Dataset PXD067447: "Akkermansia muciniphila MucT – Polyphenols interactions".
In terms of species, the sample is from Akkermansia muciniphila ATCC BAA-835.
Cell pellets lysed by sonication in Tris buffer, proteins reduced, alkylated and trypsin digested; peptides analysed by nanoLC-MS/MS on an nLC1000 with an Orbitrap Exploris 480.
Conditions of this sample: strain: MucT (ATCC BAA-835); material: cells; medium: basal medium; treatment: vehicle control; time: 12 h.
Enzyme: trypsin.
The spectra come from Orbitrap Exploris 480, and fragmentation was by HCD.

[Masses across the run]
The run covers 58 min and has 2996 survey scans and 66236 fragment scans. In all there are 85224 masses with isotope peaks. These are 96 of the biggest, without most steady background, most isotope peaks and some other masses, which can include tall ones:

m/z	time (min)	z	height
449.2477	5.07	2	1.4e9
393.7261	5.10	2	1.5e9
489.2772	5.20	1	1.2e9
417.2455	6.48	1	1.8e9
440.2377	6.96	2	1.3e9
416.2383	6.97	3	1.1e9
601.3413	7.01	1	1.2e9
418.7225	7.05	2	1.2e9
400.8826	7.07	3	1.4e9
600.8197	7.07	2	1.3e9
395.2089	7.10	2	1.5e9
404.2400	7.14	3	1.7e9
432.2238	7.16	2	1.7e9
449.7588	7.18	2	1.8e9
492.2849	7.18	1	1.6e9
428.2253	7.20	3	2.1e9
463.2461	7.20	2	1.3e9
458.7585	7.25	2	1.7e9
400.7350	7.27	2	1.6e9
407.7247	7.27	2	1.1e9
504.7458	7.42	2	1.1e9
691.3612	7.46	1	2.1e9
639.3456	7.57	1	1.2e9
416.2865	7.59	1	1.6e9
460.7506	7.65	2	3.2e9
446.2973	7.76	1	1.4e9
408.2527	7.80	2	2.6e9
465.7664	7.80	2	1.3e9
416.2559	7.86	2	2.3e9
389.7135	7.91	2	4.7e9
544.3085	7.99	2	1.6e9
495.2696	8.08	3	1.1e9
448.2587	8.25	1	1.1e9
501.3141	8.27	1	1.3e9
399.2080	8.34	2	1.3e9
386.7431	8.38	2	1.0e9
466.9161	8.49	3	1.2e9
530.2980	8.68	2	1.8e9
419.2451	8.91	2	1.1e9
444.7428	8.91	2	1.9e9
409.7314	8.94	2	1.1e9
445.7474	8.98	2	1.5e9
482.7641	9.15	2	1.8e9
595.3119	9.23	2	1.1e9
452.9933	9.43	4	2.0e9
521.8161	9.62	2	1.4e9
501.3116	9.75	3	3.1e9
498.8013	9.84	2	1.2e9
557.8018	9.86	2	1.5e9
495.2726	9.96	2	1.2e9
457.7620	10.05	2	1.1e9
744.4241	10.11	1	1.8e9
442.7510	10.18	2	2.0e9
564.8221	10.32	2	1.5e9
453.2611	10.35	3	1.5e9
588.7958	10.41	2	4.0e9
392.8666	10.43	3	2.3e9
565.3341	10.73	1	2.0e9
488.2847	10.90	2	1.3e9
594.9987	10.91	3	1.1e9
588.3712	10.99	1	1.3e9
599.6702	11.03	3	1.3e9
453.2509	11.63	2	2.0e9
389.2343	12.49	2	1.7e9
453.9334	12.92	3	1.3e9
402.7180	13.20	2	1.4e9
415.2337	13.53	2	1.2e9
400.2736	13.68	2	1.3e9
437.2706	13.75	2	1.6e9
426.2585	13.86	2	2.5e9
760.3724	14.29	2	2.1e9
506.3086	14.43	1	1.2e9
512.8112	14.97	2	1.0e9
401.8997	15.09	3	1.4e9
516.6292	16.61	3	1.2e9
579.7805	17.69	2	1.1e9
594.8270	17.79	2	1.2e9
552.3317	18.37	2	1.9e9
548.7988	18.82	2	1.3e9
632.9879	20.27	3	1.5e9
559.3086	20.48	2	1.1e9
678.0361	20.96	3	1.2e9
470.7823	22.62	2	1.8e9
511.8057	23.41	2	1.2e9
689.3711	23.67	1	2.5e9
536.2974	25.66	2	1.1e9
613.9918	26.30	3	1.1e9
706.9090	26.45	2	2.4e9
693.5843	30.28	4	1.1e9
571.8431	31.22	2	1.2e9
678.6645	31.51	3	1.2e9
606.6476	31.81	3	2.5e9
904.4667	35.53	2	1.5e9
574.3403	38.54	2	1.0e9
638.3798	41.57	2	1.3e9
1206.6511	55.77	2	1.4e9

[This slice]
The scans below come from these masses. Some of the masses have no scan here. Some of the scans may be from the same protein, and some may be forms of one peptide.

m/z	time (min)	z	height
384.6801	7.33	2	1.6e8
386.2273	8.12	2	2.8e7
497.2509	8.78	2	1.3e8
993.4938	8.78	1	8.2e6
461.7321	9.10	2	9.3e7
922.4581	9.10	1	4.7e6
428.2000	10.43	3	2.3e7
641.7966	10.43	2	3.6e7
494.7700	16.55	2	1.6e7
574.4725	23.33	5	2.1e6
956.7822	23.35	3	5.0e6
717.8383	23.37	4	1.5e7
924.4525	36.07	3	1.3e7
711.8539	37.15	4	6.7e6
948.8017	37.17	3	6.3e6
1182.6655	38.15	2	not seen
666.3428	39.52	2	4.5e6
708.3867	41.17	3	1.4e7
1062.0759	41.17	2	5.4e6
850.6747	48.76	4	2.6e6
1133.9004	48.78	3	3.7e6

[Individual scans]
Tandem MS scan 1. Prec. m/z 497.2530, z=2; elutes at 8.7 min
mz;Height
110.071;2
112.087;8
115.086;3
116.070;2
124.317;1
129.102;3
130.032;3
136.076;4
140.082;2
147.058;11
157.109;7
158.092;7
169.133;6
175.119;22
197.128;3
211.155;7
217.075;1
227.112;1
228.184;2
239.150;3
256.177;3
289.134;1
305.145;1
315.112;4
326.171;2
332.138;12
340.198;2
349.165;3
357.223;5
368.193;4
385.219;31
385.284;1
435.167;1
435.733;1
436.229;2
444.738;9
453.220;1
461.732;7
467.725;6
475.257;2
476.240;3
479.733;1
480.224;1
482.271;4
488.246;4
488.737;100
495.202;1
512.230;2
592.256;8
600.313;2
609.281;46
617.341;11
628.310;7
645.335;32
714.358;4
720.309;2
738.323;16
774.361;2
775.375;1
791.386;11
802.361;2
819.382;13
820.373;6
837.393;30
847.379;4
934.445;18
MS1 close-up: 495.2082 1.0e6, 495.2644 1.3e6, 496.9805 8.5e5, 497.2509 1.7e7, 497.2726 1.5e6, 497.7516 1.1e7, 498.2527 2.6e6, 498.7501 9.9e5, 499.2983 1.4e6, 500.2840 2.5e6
Best match: RVEPYC(pam)R
Reliability: high
Protein: Cytidyltransferase-related domain protein (Amuc_1591, B2ULM4)
Interpreted peaks:
112.087,R-NH3 immonium
136.076,Y immonium
157.109,y1-H2O
158.092,y1-NH3
175.119,y1
228.184,a2
239.150,b2-NH3
256.177,b2
305.145,y4 2+
326.171,internal VEP
332.138,y2-NH3
349.165,y2
357.223,a3
368.193,b3-NH3
385.219,b3
435.167,internal PYC(pam)
482.271,b4
488.246,precursor-H2O 2+
488.737,precursor-NH3 2+
495.202,y3-NH3
512.230,y3
592.256,y4-NH3
609.281,y4
617.341,a5
628.310,b5-NH3
645.335,b5
720.309,y5-H2O
738.323,y5
791.386,a6
802.361,b6-NH3
819.382,b6
820.373,y6-NH3
837.393,y6

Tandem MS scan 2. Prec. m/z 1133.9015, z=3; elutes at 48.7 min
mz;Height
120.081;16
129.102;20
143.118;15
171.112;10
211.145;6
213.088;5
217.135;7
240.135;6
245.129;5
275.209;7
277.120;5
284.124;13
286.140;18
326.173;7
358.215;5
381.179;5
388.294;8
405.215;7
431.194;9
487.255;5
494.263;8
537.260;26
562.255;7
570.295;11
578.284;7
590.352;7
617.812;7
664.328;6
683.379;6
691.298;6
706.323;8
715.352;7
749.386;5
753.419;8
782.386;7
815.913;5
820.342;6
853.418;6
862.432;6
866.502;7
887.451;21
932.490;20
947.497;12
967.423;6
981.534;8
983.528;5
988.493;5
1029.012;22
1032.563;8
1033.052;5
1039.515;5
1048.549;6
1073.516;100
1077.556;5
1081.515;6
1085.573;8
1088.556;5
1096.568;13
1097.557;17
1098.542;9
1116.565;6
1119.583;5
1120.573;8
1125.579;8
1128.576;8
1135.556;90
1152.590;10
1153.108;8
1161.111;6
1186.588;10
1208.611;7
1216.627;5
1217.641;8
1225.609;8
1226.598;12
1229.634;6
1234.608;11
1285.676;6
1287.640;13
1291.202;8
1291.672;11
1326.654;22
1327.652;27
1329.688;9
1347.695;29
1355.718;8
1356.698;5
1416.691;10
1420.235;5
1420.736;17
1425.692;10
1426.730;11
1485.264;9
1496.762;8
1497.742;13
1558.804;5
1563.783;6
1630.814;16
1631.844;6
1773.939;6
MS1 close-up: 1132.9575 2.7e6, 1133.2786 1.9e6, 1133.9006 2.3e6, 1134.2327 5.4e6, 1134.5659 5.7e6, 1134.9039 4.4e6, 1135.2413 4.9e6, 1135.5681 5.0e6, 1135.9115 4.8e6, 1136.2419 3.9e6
Best match: GLDFEEEFLQEKPDILAVTEDDLYSDIKK
Reliability: very high
Protein: Cytidyltransferase-related domain protein (Amuc_1591, B2ULM4)
Interpreted peaks:
120.081,F immonium
129.102,y1-H2O
143.118,a2
171.112,b2
275.209,y2
286.140,b3
326.173,internal PDI
388.294,y3
562.255,b5
590.352,y5
691.298,b6
753.419,y6
820.342,b7
866.502,y7
967.423,b8
981.534,y8
1029.012,b18-NH3 2+
1096.568,y9
1152.590,b20 2+
1208.611,y21-NH3 2+
1225.609,y10
1326.654,y11
1327.652,y11 iso1
1425.692,y12
1496.762,y13

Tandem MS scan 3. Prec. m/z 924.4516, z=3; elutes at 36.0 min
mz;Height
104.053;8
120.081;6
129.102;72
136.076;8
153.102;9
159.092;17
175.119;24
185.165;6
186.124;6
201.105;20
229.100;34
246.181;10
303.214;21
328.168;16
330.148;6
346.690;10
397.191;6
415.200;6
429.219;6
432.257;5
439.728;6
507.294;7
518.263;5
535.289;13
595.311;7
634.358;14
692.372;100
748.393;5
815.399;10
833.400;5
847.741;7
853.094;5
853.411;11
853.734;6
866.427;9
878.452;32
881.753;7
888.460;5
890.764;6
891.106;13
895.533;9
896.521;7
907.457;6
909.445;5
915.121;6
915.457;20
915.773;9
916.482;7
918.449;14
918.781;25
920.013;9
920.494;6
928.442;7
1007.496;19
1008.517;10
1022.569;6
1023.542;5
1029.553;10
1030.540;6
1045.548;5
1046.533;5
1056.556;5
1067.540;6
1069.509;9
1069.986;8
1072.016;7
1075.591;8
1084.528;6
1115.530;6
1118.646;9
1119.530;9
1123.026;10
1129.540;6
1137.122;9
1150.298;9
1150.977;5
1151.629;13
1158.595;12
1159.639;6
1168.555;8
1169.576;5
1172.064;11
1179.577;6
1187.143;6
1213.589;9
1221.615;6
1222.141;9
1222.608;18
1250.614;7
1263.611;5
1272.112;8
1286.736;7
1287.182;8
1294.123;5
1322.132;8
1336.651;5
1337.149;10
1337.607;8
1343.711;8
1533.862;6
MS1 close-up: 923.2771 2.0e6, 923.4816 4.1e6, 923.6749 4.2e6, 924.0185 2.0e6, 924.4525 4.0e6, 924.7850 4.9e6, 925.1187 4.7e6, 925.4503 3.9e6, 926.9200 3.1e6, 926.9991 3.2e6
Best match: KGSYVVNCAIT(-h2o)PM(ox)VSLCEWPYEKR
Reliability: low
Next best: KGSYVVNCAITPM(ox)VS(-h2o)LCEWPYEKR [very low]
Protein: Cytidyltransferase-related domain protein (Amuc_1591, B2ULM4), if the peptide is right
Interpreted peaks, assuming the first:
104.053,M immonium
136.076,Y immonium
159.092,W immonium
175.119,y1
186.124,b2
303.214,y2
346.690,y5 2+
432.257,y3
439.728,y6 2+
507.294,a5
518.263,b10 2+
535.289,b5
595.311,y4
634.358,b6
692.372,y5
748.393,b7
833.400,b8-H2O
878.452,y6
881.753,y23 3+
918.449,precursor-H2O 3+
918.781,precursor-NH3 3+
1007.496,y7
1069.509,y18 2+
1168.555,y20 2+
1322.132,y23 2+

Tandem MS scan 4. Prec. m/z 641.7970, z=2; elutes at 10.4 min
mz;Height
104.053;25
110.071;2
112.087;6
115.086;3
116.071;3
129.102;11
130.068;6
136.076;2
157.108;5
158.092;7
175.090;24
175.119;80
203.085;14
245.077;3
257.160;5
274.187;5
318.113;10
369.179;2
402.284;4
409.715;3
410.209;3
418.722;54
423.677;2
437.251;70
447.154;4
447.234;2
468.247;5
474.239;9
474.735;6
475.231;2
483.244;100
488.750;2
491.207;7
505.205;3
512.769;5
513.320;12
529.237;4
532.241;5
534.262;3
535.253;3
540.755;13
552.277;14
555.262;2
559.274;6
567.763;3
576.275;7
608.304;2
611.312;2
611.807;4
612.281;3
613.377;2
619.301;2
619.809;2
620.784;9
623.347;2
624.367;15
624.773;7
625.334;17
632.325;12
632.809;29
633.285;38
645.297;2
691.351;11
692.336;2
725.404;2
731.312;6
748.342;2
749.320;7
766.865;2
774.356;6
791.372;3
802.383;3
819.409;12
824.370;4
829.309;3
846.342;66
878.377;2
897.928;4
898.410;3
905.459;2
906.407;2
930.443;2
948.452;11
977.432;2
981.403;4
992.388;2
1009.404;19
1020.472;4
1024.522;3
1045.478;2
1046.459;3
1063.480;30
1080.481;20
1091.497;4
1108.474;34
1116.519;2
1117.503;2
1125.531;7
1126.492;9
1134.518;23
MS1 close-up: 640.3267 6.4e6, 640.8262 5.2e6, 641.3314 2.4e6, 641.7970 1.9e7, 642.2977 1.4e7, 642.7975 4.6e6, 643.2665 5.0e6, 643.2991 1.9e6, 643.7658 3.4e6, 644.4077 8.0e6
Best match: MADEQRDYVR
Reliability: very high
Protein: Cytidyltransferase-related domain protein (Amuc_1591, B2ULM4)
Interpreted peaks:
104.053,M immonium
112.087,R-NH3 immonium
136.076,Y immonium
157.108,y1-H2O
158.092,y1-NH3
175.090,a2
175.119,y1
203.085,b2
245.077,internal DE
257.160,y2-NH3
274.187,y2
318.113,b3
409.715,y6-H2O 2+
410.209,y6-NH3 2+
418.722,y6 2+
423.677,b7 2+
437.251,y3
447.154,b4
474.239,y7-H2O 2+
474.735,y7-NH3 2+
483.244,y7 2+
505.205,b8 2+
529.237,internal DEQR
532.241,y8-NH3 2+
534.262,y4-H2O
535.253,y4-NH3
540.755,y8 2+
552.277,y4
567.763,y9-NH3 2+
576.275,y9 2+
633.285,precursor-NH3 2+
691.351,y5-NH3
731.312,b6
819.409,y6-NH3
829.309,b7-NH3
846.342,b7
948.452,y7-NH3
981.403,a8
1009.404,b8
1063.480,y8-NH3
1080.481,a9
1108.474,b9
1134.518,y9-NH3

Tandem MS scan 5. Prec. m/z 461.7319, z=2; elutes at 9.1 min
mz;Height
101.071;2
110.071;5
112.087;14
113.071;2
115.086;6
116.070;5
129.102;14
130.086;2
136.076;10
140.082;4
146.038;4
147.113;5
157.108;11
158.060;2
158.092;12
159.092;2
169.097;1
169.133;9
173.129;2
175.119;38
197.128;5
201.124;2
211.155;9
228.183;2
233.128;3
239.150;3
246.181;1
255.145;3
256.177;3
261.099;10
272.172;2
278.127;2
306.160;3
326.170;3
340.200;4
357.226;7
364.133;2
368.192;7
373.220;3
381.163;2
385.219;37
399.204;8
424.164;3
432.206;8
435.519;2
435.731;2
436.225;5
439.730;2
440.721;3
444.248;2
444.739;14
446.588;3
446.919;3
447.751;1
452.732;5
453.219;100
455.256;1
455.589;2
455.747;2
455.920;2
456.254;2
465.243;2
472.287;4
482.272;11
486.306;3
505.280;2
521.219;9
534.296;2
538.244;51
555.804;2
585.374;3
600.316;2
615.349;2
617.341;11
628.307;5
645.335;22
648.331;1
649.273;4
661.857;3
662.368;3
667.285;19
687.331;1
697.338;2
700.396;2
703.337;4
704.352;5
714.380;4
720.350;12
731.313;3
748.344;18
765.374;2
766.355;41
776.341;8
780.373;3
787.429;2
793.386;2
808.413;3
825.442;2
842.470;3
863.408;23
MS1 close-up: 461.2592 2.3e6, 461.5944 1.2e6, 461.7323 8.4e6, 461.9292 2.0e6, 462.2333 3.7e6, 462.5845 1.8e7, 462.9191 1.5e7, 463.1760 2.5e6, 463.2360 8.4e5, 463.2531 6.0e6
Compared with scan 1, the neutral mass is about 71.04 Da lighter. Shared peaks include scan 1's b2, b3, b4, b5 and y1. Moved by the same mass: that scan's b6 to 748.344, y2 to 278.127, y4 to 538.244, y5 to 667.285, y6 to 766.355.
Best match: RVEPYCR
Reliability: very high
Protein: Cytidyltransferase-related domain protein (Amuc_1591, B2ULM4)
Interpreted peaks:
112.087,R-NH3 immonium
136.076,Y immonium
157.108,y1-H2O
158.092,y1-NH3
175.119,y1
228.183,a2
233.128,b4-NH3 2+
239.150,b2-NH3
256.177,b2
261.099,y2-NH3
278.127,y2
326.170,internal VEP
357.226,a3
364.133,internal PYC
368.192,b3-NH3
385.219,b3
424.164,y3-NH3
453.219,precursor-NH3 2+
465.243,b4-NH3
482.272,b4
521.219,y4-NH3
538.244,y4
617.341,a5
628.307,b5-NH3
645.335,b5
649.273,y5-H2O
667.285,y5
720.350,a6
731.313,b6-NH3
748.344,b6
766.355,y6
Probably co-isolated: RRPGQSDIVTPR (3+, m/z 461.26): y2 272.172, y3 373.220, y4 472.287, y5 585.374, y6 700.396, y7 787.429

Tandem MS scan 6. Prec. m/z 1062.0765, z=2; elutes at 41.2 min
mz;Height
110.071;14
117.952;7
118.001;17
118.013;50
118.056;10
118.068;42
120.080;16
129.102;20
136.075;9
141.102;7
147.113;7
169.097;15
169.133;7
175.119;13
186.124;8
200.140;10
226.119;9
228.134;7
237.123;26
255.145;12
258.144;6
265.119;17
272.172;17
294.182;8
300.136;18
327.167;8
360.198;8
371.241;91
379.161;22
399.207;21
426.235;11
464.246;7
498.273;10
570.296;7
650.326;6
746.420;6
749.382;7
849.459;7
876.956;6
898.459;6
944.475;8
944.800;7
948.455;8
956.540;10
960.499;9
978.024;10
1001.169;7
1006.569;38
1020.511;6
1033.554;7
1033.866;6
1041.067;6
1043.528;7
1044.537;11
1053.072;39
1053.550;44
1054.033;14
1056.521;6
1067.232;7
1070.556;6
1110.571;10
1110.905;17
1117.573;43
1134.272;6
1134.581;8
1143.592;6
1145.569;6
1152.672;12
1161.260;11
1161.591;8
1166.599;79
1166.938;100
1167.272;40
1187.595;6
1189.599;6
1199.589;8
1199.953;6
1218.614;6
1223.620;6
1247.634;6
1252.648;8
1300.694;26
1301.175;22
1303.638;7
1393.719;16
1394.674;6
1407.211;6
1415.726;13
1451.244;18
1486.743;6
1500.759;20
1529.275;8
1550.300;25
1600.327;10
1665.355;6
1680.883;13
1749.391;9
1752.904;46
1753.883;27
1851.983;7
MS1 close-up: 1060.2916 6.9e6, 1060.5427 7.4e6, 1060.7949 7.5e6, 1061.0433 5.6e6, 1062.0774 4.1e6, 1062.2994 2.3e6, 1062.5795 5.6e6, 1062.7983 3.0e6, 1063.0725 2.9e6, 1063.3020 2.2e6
Best match: APSAVPLRVDFAGGWLDVPR
Reliability: high
Protein: Cytidyltransferase-related domain protein (Amuc_1591, B2ULM4)
Interpreted peaks:
120.080,F immonium
141.102,a2
169.097,b2
175.119,y1
228.134,a3
255.145,y2-NH3
258.144,internal SAV
272.172,y2
327.167,b4
371.241,y3
426.235,b5
849.459,y15 2+
876.956,b17 2+
978.024,y18 2+
1006.569,b10
1053.072,precursor-H2O 2+
1117.573,y10
1680.883,y15-NH3
1752.904,b17
1851.983,b18

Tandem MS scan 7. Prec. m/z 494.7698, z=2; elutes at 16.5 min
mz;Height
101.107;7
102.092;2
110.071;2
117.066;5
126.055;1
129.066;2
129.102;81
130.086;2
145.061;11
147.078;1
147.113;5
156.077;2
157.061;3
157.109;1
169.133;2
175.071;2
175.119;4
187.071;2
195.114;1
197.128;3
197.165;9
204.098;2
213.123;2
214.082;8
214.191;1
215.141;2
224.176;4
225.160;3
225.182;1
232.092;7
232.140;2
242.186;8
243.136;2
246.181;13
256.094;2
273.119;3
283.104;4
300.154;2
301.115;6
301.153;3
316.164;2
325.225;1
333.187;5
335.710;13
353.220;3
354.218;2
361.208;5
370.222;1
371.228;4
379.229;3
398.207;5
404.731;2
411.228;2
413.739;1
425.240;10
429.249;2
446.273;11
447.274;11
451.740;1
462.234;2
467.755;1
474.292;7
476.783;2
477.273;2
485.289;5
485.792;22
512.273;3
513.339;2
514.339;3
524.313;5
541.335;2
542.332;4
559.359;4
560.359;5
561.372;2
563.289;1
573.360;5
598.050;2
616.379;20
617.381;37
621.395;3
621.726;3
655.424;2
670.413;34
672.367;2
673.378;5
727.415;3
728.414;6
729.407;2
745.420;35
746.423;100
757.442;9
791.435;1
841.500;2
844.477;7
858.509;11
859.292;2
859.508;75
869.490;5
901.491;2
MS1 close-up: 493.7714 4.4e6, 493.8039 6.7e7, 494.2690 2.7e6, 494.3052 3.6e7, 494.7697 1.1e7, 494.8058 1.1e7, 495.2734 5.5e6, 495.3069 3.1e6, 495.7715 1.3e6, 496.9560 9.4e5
Best match: SGSSPVLDVK
Reliability: very high
Protein: Cytidyltransferase-related domain protein (Amuc_1591, B2ULM4)
Interpreted peaks:
101.107,K immonium
117.066,a2
129.102,y1-H2O
130.086,y1-NH3
145.061,b2
147.113,y1
204.098,a3
214.082,b3-H2O
232.092,b3
246.181,y2
301.115,b4-H2O
335.710,y6 2+
361.208,y3
370.222,y7-H2O 2+
379.229,y7 2+
413.739,y8-H2O 2+
474.292,y4
573.360,y5
670.413,y6
757.442,y7
844.477,y8
901.491,y9
Probably co-isolated: KLEGIITGR (2+, m/z 493.80): y1 175.119, y2 232.140, b2 242.186, y3 333.187, b3 371.228, y4 446.273, b5 541.335, y5 559.359, y6 616.379, y7 745.420, y8 858.509

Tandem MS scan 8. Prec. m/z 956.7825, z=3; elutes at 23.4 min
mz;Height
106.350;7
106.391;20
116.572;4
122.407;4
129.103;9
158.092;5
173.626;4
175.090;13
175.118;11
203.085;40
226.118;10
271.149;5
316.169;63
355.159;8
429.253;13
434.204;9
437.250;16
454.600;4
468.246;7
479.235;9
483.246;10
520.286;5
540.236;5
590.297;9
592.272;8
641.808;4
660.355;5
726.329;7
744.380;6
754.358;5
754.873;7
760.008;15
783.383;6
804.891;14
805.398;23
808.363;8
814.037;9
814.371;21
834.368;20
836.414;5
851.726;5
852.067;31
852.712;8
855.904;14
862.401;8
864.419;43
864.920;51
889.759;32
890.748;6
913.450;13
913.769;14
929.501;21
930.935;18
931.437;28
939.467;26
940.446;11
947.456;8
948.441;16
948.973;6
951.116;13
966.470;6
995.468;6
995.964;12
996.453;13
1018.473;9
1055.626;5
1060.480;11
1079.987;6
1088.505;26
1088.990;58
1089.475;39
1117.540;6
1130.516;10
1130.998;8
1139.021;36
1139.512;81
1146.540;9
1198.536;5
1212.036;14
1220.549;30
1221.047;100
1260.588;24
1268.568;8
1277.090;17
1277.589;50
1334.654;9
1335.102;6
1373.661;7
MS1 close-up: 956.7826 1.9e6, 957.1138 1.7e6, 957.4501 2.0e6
Compared with scan 4, this peptide measures about 1585.75 Da heavier. The peaks in common include that scan's b2, y1, y3 and y7 2+.
Best match: MAILYTGEEHDTPKMADEQRDYVR
Reliability: very high
Protein: Cytidyltransferase-related domain protein (Amuc_1591, B2ULM4)
Interpreted peaks:
158.092,y1-NH3
175.090,a2
175.118,y1
203.085,b2
316.169,b3
429.253,b4
437.250,y3
483.246,y7 2+
641.808,y10 2+
754.358,y12 2+
804.891,y13 2+
805.398,y13 2+ iso1
851.726,y21 3+
862.401,y14 2+
930.935,y15 2+
931.437,y15 2+ iso1
947.456,y7-H2O
948.441,y7-NH3
951.116,precursor-NH3 3+
995.468,y16 2+
995.964,y16 2+ iso1
1079.987,y18-NH3 2+
1088.505,y18 2+
1130.516,y19-NH3 2+
1139.021,y19 2+
1212.036,y20-NH3 2+
1220.549,y20 2+
1268.568,y21-NH3 2+
1277.090,y21 2+
1277.589,y21 2+ iso1
Probably co-isolated: NAPQEINQAINQSASDGR (2+, m/z 956.96): y6 592.272, y8 834.368, b9 966.470, y12 1260.588

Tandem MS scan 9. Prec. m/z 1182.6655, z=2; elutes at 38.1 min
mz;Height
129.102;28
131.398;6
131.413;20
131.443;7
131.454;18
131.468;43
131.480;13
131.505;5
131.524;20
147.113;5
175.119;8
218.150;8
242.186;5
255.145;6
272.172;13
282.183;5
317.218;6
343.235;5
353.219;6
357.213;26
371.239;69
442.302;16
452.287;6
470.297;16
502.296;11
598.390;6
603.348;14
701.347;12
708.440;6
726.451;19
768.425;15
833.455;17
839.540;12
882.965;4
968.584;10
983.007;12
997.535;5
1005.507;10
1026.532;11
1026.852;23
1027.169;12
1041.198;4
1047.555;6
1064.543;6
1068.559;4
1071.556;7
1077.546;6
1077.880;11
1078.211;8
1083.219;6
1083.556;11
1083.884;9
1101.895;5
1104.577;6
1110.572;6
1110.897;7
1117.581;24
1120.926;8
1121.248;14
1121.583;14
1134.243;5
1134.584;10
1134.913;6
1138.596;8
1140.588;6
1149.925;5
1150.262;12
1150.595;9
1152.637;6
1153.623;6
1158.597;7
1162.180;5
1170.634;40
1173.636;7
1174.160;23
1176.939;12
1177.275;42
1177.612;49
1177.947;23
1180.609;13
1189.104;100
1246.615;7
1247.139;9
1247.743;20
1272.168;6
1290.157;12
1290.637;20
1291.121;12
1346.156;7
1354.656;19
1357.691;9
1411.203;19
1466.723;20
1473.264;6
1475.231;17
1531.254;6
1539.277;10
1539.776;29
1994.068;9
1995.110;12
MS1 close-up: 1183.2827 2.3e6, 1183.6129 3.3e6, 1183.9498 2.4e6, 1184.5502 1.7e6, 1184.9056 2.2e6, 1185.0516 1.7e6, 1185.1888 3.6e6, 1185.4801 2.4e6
Relative to scan 6, the neutral mass is about 241.18 Da heavier. The peaks in common include that scan's y1, y2, y3 and y10. Shifted by that mass, divided by the ion's charge: that scan's b10 to 1247.743 (b12 here), b17 to 1994.068 (b19 here), b17 2+ to 997.535 (b19 2+ here).
Best match: IKAPSAVPLRVDFAGGWLDVPR
Reliability: low
Protein: Cytidyltransferase-related domain protein (Amuc_1591, B2ULM4), if the peptide is right
Interpreted peaks:
175.119,y1
242.186,b2
255.145,y2-NH3
272.172,y2
371.239,y3
997.535,b19 2+
1117.581,y10
1247.743,b12
1994.068,b19
Probably co-isolated: VSLGIKQLESDPWESINDRFKVGDMVTGQVAK (3+, m/z 1182.95): y1 147.113, y2 218.150, y3 317.218, b4 357.213, b5 470.297, y5 502.296, b6 598.390, y6 603.348, b7 726.451, y8 833.455, y10 1005.507, b11 1170.634

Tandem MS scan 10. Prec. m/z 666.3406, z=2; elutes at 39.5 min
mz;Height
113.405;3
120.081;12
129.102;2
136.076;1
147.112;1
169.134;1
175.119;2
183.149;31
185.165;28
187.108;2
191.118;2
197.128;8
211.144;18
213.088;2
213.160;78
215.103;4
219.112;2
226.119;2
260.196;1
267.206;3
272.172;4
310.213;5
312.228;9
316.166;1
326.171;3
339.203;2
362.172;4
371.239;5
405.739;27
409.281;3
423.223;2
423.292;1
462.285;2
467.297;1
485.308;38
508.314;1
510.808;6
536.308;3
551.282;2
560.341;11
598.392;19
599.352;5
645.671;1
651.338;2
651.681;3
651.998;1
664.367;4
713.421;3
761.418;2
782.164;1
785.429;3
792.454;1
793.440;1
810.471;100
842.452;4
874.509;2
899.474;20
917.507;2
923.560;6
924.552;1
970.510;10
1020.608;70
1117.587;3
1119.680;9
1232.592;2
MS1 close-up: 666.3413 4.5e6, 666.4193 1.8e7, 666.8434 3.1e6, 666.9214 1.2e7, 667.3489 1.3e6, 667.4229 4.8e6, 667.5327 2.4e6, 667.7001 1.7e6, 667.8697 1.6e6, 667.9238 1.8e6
Relative to scan 6, the neutral mass is about 791.47 Da lighter. The peaks in common include that scan's y1, y2, y3 and y10. Moved by the same mass: that scan's b10 to 215.103 (b2 here).
Best match: VDFAGGWLDVPR
Reliability: high
Protein: Cytidyltransferase-related domain protein (Amuc_1591, B2ULM4)
Interpreted peaks:
120.081,F immonium
175.119,y1
187.108,a2
215.103,b2
272.172,y2
362.172,b3
371.239,y3
599.352,y5
785.429,y6
842.452,y7
899.474,y8
970.510,y9
1117.587,y10
Probably co-isolated: IVVPIPDIPQLK (2+, m/z 666.42): y1 147.112, b2 213.160, y2 260.196, b3 312.228, b4 409.281, y4 485.308, y5 598.392, y6 713.421, y7 810.471, y8 923.560, y9 1020.608, y10 1119.680

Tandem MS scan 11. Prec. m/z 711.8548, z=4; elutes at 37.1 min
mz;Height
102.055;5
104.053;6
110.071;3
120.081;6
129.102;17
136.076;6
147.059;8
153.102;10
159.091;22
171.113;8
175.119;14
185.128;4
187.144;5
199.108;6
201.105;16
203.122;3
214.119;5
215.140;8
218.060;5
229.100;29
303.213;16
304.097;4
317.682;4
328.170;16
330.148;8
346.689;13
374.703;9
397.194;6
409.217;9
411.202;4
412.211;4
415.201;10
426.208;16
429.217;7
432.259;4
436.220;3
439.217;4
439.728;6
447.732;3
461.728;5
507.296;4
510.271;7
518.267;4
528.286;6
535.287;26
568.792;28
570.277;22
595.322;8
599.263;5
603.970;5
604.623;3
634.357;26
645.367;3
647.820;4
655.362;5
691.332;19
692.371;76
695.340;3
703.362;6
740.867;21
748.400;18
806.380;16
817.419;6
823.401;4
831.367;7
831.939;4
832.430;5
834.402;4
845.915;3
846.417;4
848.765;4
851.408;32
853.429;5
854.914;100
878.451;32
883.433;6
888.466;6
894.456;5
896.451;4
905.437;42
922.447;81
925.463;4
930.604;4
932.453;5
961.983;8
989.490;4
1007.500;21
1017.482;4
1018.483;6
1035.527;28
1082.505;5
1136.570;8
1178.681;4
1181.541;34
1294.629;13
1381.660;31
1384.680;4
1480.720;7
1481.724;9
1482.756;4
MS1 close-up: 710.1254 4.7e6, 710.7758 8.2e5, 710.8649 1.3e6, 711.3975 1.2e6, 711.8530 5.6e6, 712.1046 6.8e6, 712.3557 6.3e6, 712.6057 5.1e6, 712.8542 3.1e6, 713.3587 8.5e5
Best match: KGSYVVNCAITPMVSLC(pam)EWPYEKR
Reliability: high
Protein: Cytidyltransferase-related domain protein (Amuc_1591, B2ULM4)
Interpreted peaks:
102.055,E immonium
104.053,M immonium
136.076,Y immonium
159.091,W immonium
175.119,y1
185.128,internal AI
187.144,internal IT-CO
199.108,y4 3+
201.105,internal PM-CO
214.119,internal VN
215.140,internal IT
218.060,internal NC
229.100,internal PM
303.213,y2
304.097,internal C(pam)E
317.682,b6 2+
328.170,internal PMV
330.148,internal TPM
346.689,y5 2+
374.703,b7 2+
415.201,internal PMVS
426.208,b8 2+
429.217,internal TPMV
432.259,y3
436.220,b4
439.728,y6 2+
461.728,b9 2+
507.296,a5
518.267,b10 2+
528.286,internal PMVSL
535.287,b5
568.792,b11 2+
570.277,y13 3+
595.322,y4
634.357,b6
647.820,y9 2+
691.332,y10 2+
692.371,y5
740.867,y11 2+
748.400,b7
806.380,y12 2+
832.430,b16 2+
845.915,y13-H2O 2+
846.417,y13-H2O 2+ iso1
851.408,b8
854.914,y13 2+
878.451,y6
894.456,a9
905.437,y14 2+
922.447,b9
961.983,y15 2+
989.490,y7-H2O
1007.500,y7
1035.527,b10
1136.570,b11
1181.541,y8
1294.629,y9
1381.660,y10
1480.720,y11
1481.724,y11 iso1

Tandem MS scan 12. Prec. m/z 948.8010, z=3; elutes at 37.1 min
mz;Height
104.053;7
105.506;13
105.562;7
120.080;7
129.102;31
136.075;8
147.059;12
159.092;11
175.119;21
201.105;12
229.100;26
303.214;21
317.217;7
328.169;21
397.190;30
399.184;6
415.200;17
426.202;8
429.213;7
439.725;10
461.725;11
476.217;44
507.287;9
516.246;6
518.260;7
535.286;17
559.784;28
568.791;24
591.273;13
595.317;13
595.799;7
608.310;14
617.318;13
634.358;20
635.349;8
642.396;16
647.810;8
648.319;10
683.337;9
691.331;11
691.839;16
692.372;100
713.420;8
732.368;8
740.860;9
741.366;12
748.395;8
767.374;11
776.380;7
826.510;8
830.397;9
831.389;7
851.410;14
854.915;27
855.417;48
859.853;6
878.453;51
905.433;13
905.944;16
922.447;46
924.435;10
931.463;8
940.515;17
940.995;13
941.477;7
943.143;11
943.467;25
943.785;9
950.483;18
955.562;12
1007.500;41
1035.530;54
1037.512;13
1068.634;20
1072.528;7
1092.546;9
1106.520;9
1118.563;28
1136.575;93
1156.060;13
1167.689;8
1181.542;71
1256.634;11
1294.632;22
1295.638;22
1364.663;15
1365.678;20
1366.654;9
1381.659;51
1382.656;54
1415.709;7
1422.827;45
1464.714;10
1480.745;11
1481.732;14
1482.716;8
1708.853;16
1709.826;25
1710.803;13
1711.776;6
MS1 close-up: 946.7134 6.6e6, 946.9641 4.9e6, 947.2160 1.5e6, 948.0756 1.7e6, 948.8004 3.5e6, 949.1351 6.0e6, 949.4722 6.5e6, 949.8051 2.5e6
Same neutral mass as scan 11, in a different charge state and at about the same time. Shared peaks include scan 11's y9, y9 2+, y10, y10 2+, y11, y11 2+, y13 2+ and y14 2+.
Best match: KGSYVVNCAITPMVSLC(pam)EWPYEKR
Reliability: high
Protein: Cytidyltransferase-related domain protein (Amuc_1591, B2ULM4)
Interpreted peaks:
104.053,M immonium
136.075,Y immonium
159.092,W immonium
175.119,y1
201.105,internal PM-CO
229.100,internal PM
303.214,y2
328.169,internal PMV
415.200,internal PMVS
426.202,b8 2+
429.213,internal TPMV
439.725,y6 2+
461.725,b9 2+
518.260,b10 2+
535.286,b5
559.784,b11-H2O 2+
568.791,b11 2+
591.273,y8 2+
595.317,y4
608.310,b12-H2O 2+
617.318,b12 2+
634.358,b6
647.810,y9 2+
691.331,y10 2+
691.839,y10 2+ iso1
692.372,y5
732.368,b14 2+
740.860,y11 2+
741.366,y11 2+ iso1
748.395,b7
767.374,b15-NH3 2+
851.410,b8
854.915,y13 2+
855.417,y13 2+ iso1
878.453,y6
905.433,y14 2+
922.447,b9
943.143,precursor-NH3 3+
1007.500,y7
1035.530,b10
1118.563,b11-H2O
1136.575,b11
1181.542,y8
1294.632,y9
1295.638,y9 iso1
1364.663,b13
1381.659,y10
1382.656,y10 iso1
1480.745,y11

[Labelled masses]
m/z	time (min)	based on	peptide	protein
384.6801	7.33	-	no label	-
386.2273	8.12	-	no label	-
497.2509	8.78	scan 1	RVEPYC(pam)R	Cytidyltransferase-related domain protein (B2ULM4)
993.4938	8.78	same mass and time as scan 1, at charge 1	RVEPYC(pam)R	Cytidyltransferase-related domain protein (B2ULM4)
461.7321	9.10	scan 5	RVEPYCR	Cytidyltransferase-related domain protein (B2ULM4)
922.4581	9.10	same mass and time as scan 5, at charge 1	RVEPYCR	Cytidyltransferase-related domain protein (B2ULM4)
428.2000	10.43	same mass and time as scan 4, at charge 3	MADEQRDYVR	Cytidyltransferase-related domain protein (B2ULM4)
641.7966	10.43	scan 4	MADEQRDYVR	Cytidyltransferase-related domain protein (B2ULM4)
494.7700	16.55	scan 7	SGSSPVLDVK	Cytidyltransferase-related domain protein (B2ULM4)
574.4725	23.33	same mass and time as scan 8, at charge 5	MAILYTGEEHDTPKMADEQRDYVR	Cytidyltransferase-related domain protein (B2ULM4)
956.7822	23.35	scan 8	MAILYTGEEHDTPKMADEQRDYVR	Cytidyltransferase-related domain protein (B2ULM4)
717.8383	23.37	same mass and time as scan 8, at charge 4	MAILYTGEEHDTPKMADEQRDYVR	Cytidyltransferase-related domain protein (B2ULM4)
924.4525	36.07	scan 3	KGSYVVNCAIT(-h2o)PM(ox)VSLCEWPYEKR (only a guess)	Cytidyltransferase-related domain protein (B2ULM4), if the peptide is right
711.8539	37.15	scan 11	KGSYVVNCAITPMVSLC(pam)EWPYEKR	Cytidyltransferase-related domain protein (B2ULM4)
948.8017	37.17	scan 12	KGSYVVNCAITPMVSLC(pam)EWPYEKR	Cytidyltransferase-related domain protein (B2ULM4)
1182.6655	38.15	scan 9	IKAPSAVPLRVDFAGGWLDVPR (uncertain)	Cytidyltransferase-related domain protein (B2ULM4), if the peptide is right
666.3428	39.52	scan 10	VDFAGGWLDVPR	Cytidyltransferase-related domain protein (B2ULM4)
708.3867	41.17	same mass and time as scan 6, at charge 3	APSAVPLRVDFAGGWLDVPR	Cytidyltransferase-related domain protein (B2ULM4)
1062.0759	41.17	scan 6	APSAVPLRVDFAGGWLDVPR	Cytidyltransferase-related domain protein (B2ULM4)
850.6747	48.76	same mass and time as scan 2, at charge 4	GLDFEEEFLQEKPDILAVTEDDLYSDIKK	Cytidyltransferase-related domain protein (B2ULM4)
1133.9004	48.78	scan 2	GLDFEEEFLQEKPDILAVTEDDLYSDIKK	Cytidyltransferase-related domain protein (B2ULM4)

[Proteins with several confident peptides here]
- Scans 1, 2, 4, 5, 6, 7, 8, 10, 11 and 12: 8 peptides of Cytidyltransferase-related domain protein (Amuc_1591, B2ULM4). These scans cover residues 78-106, 140-159, 163-186, 230-239, 249-272 and 353-359 of its 363 residues. Scans 3 and 9 may belong here too.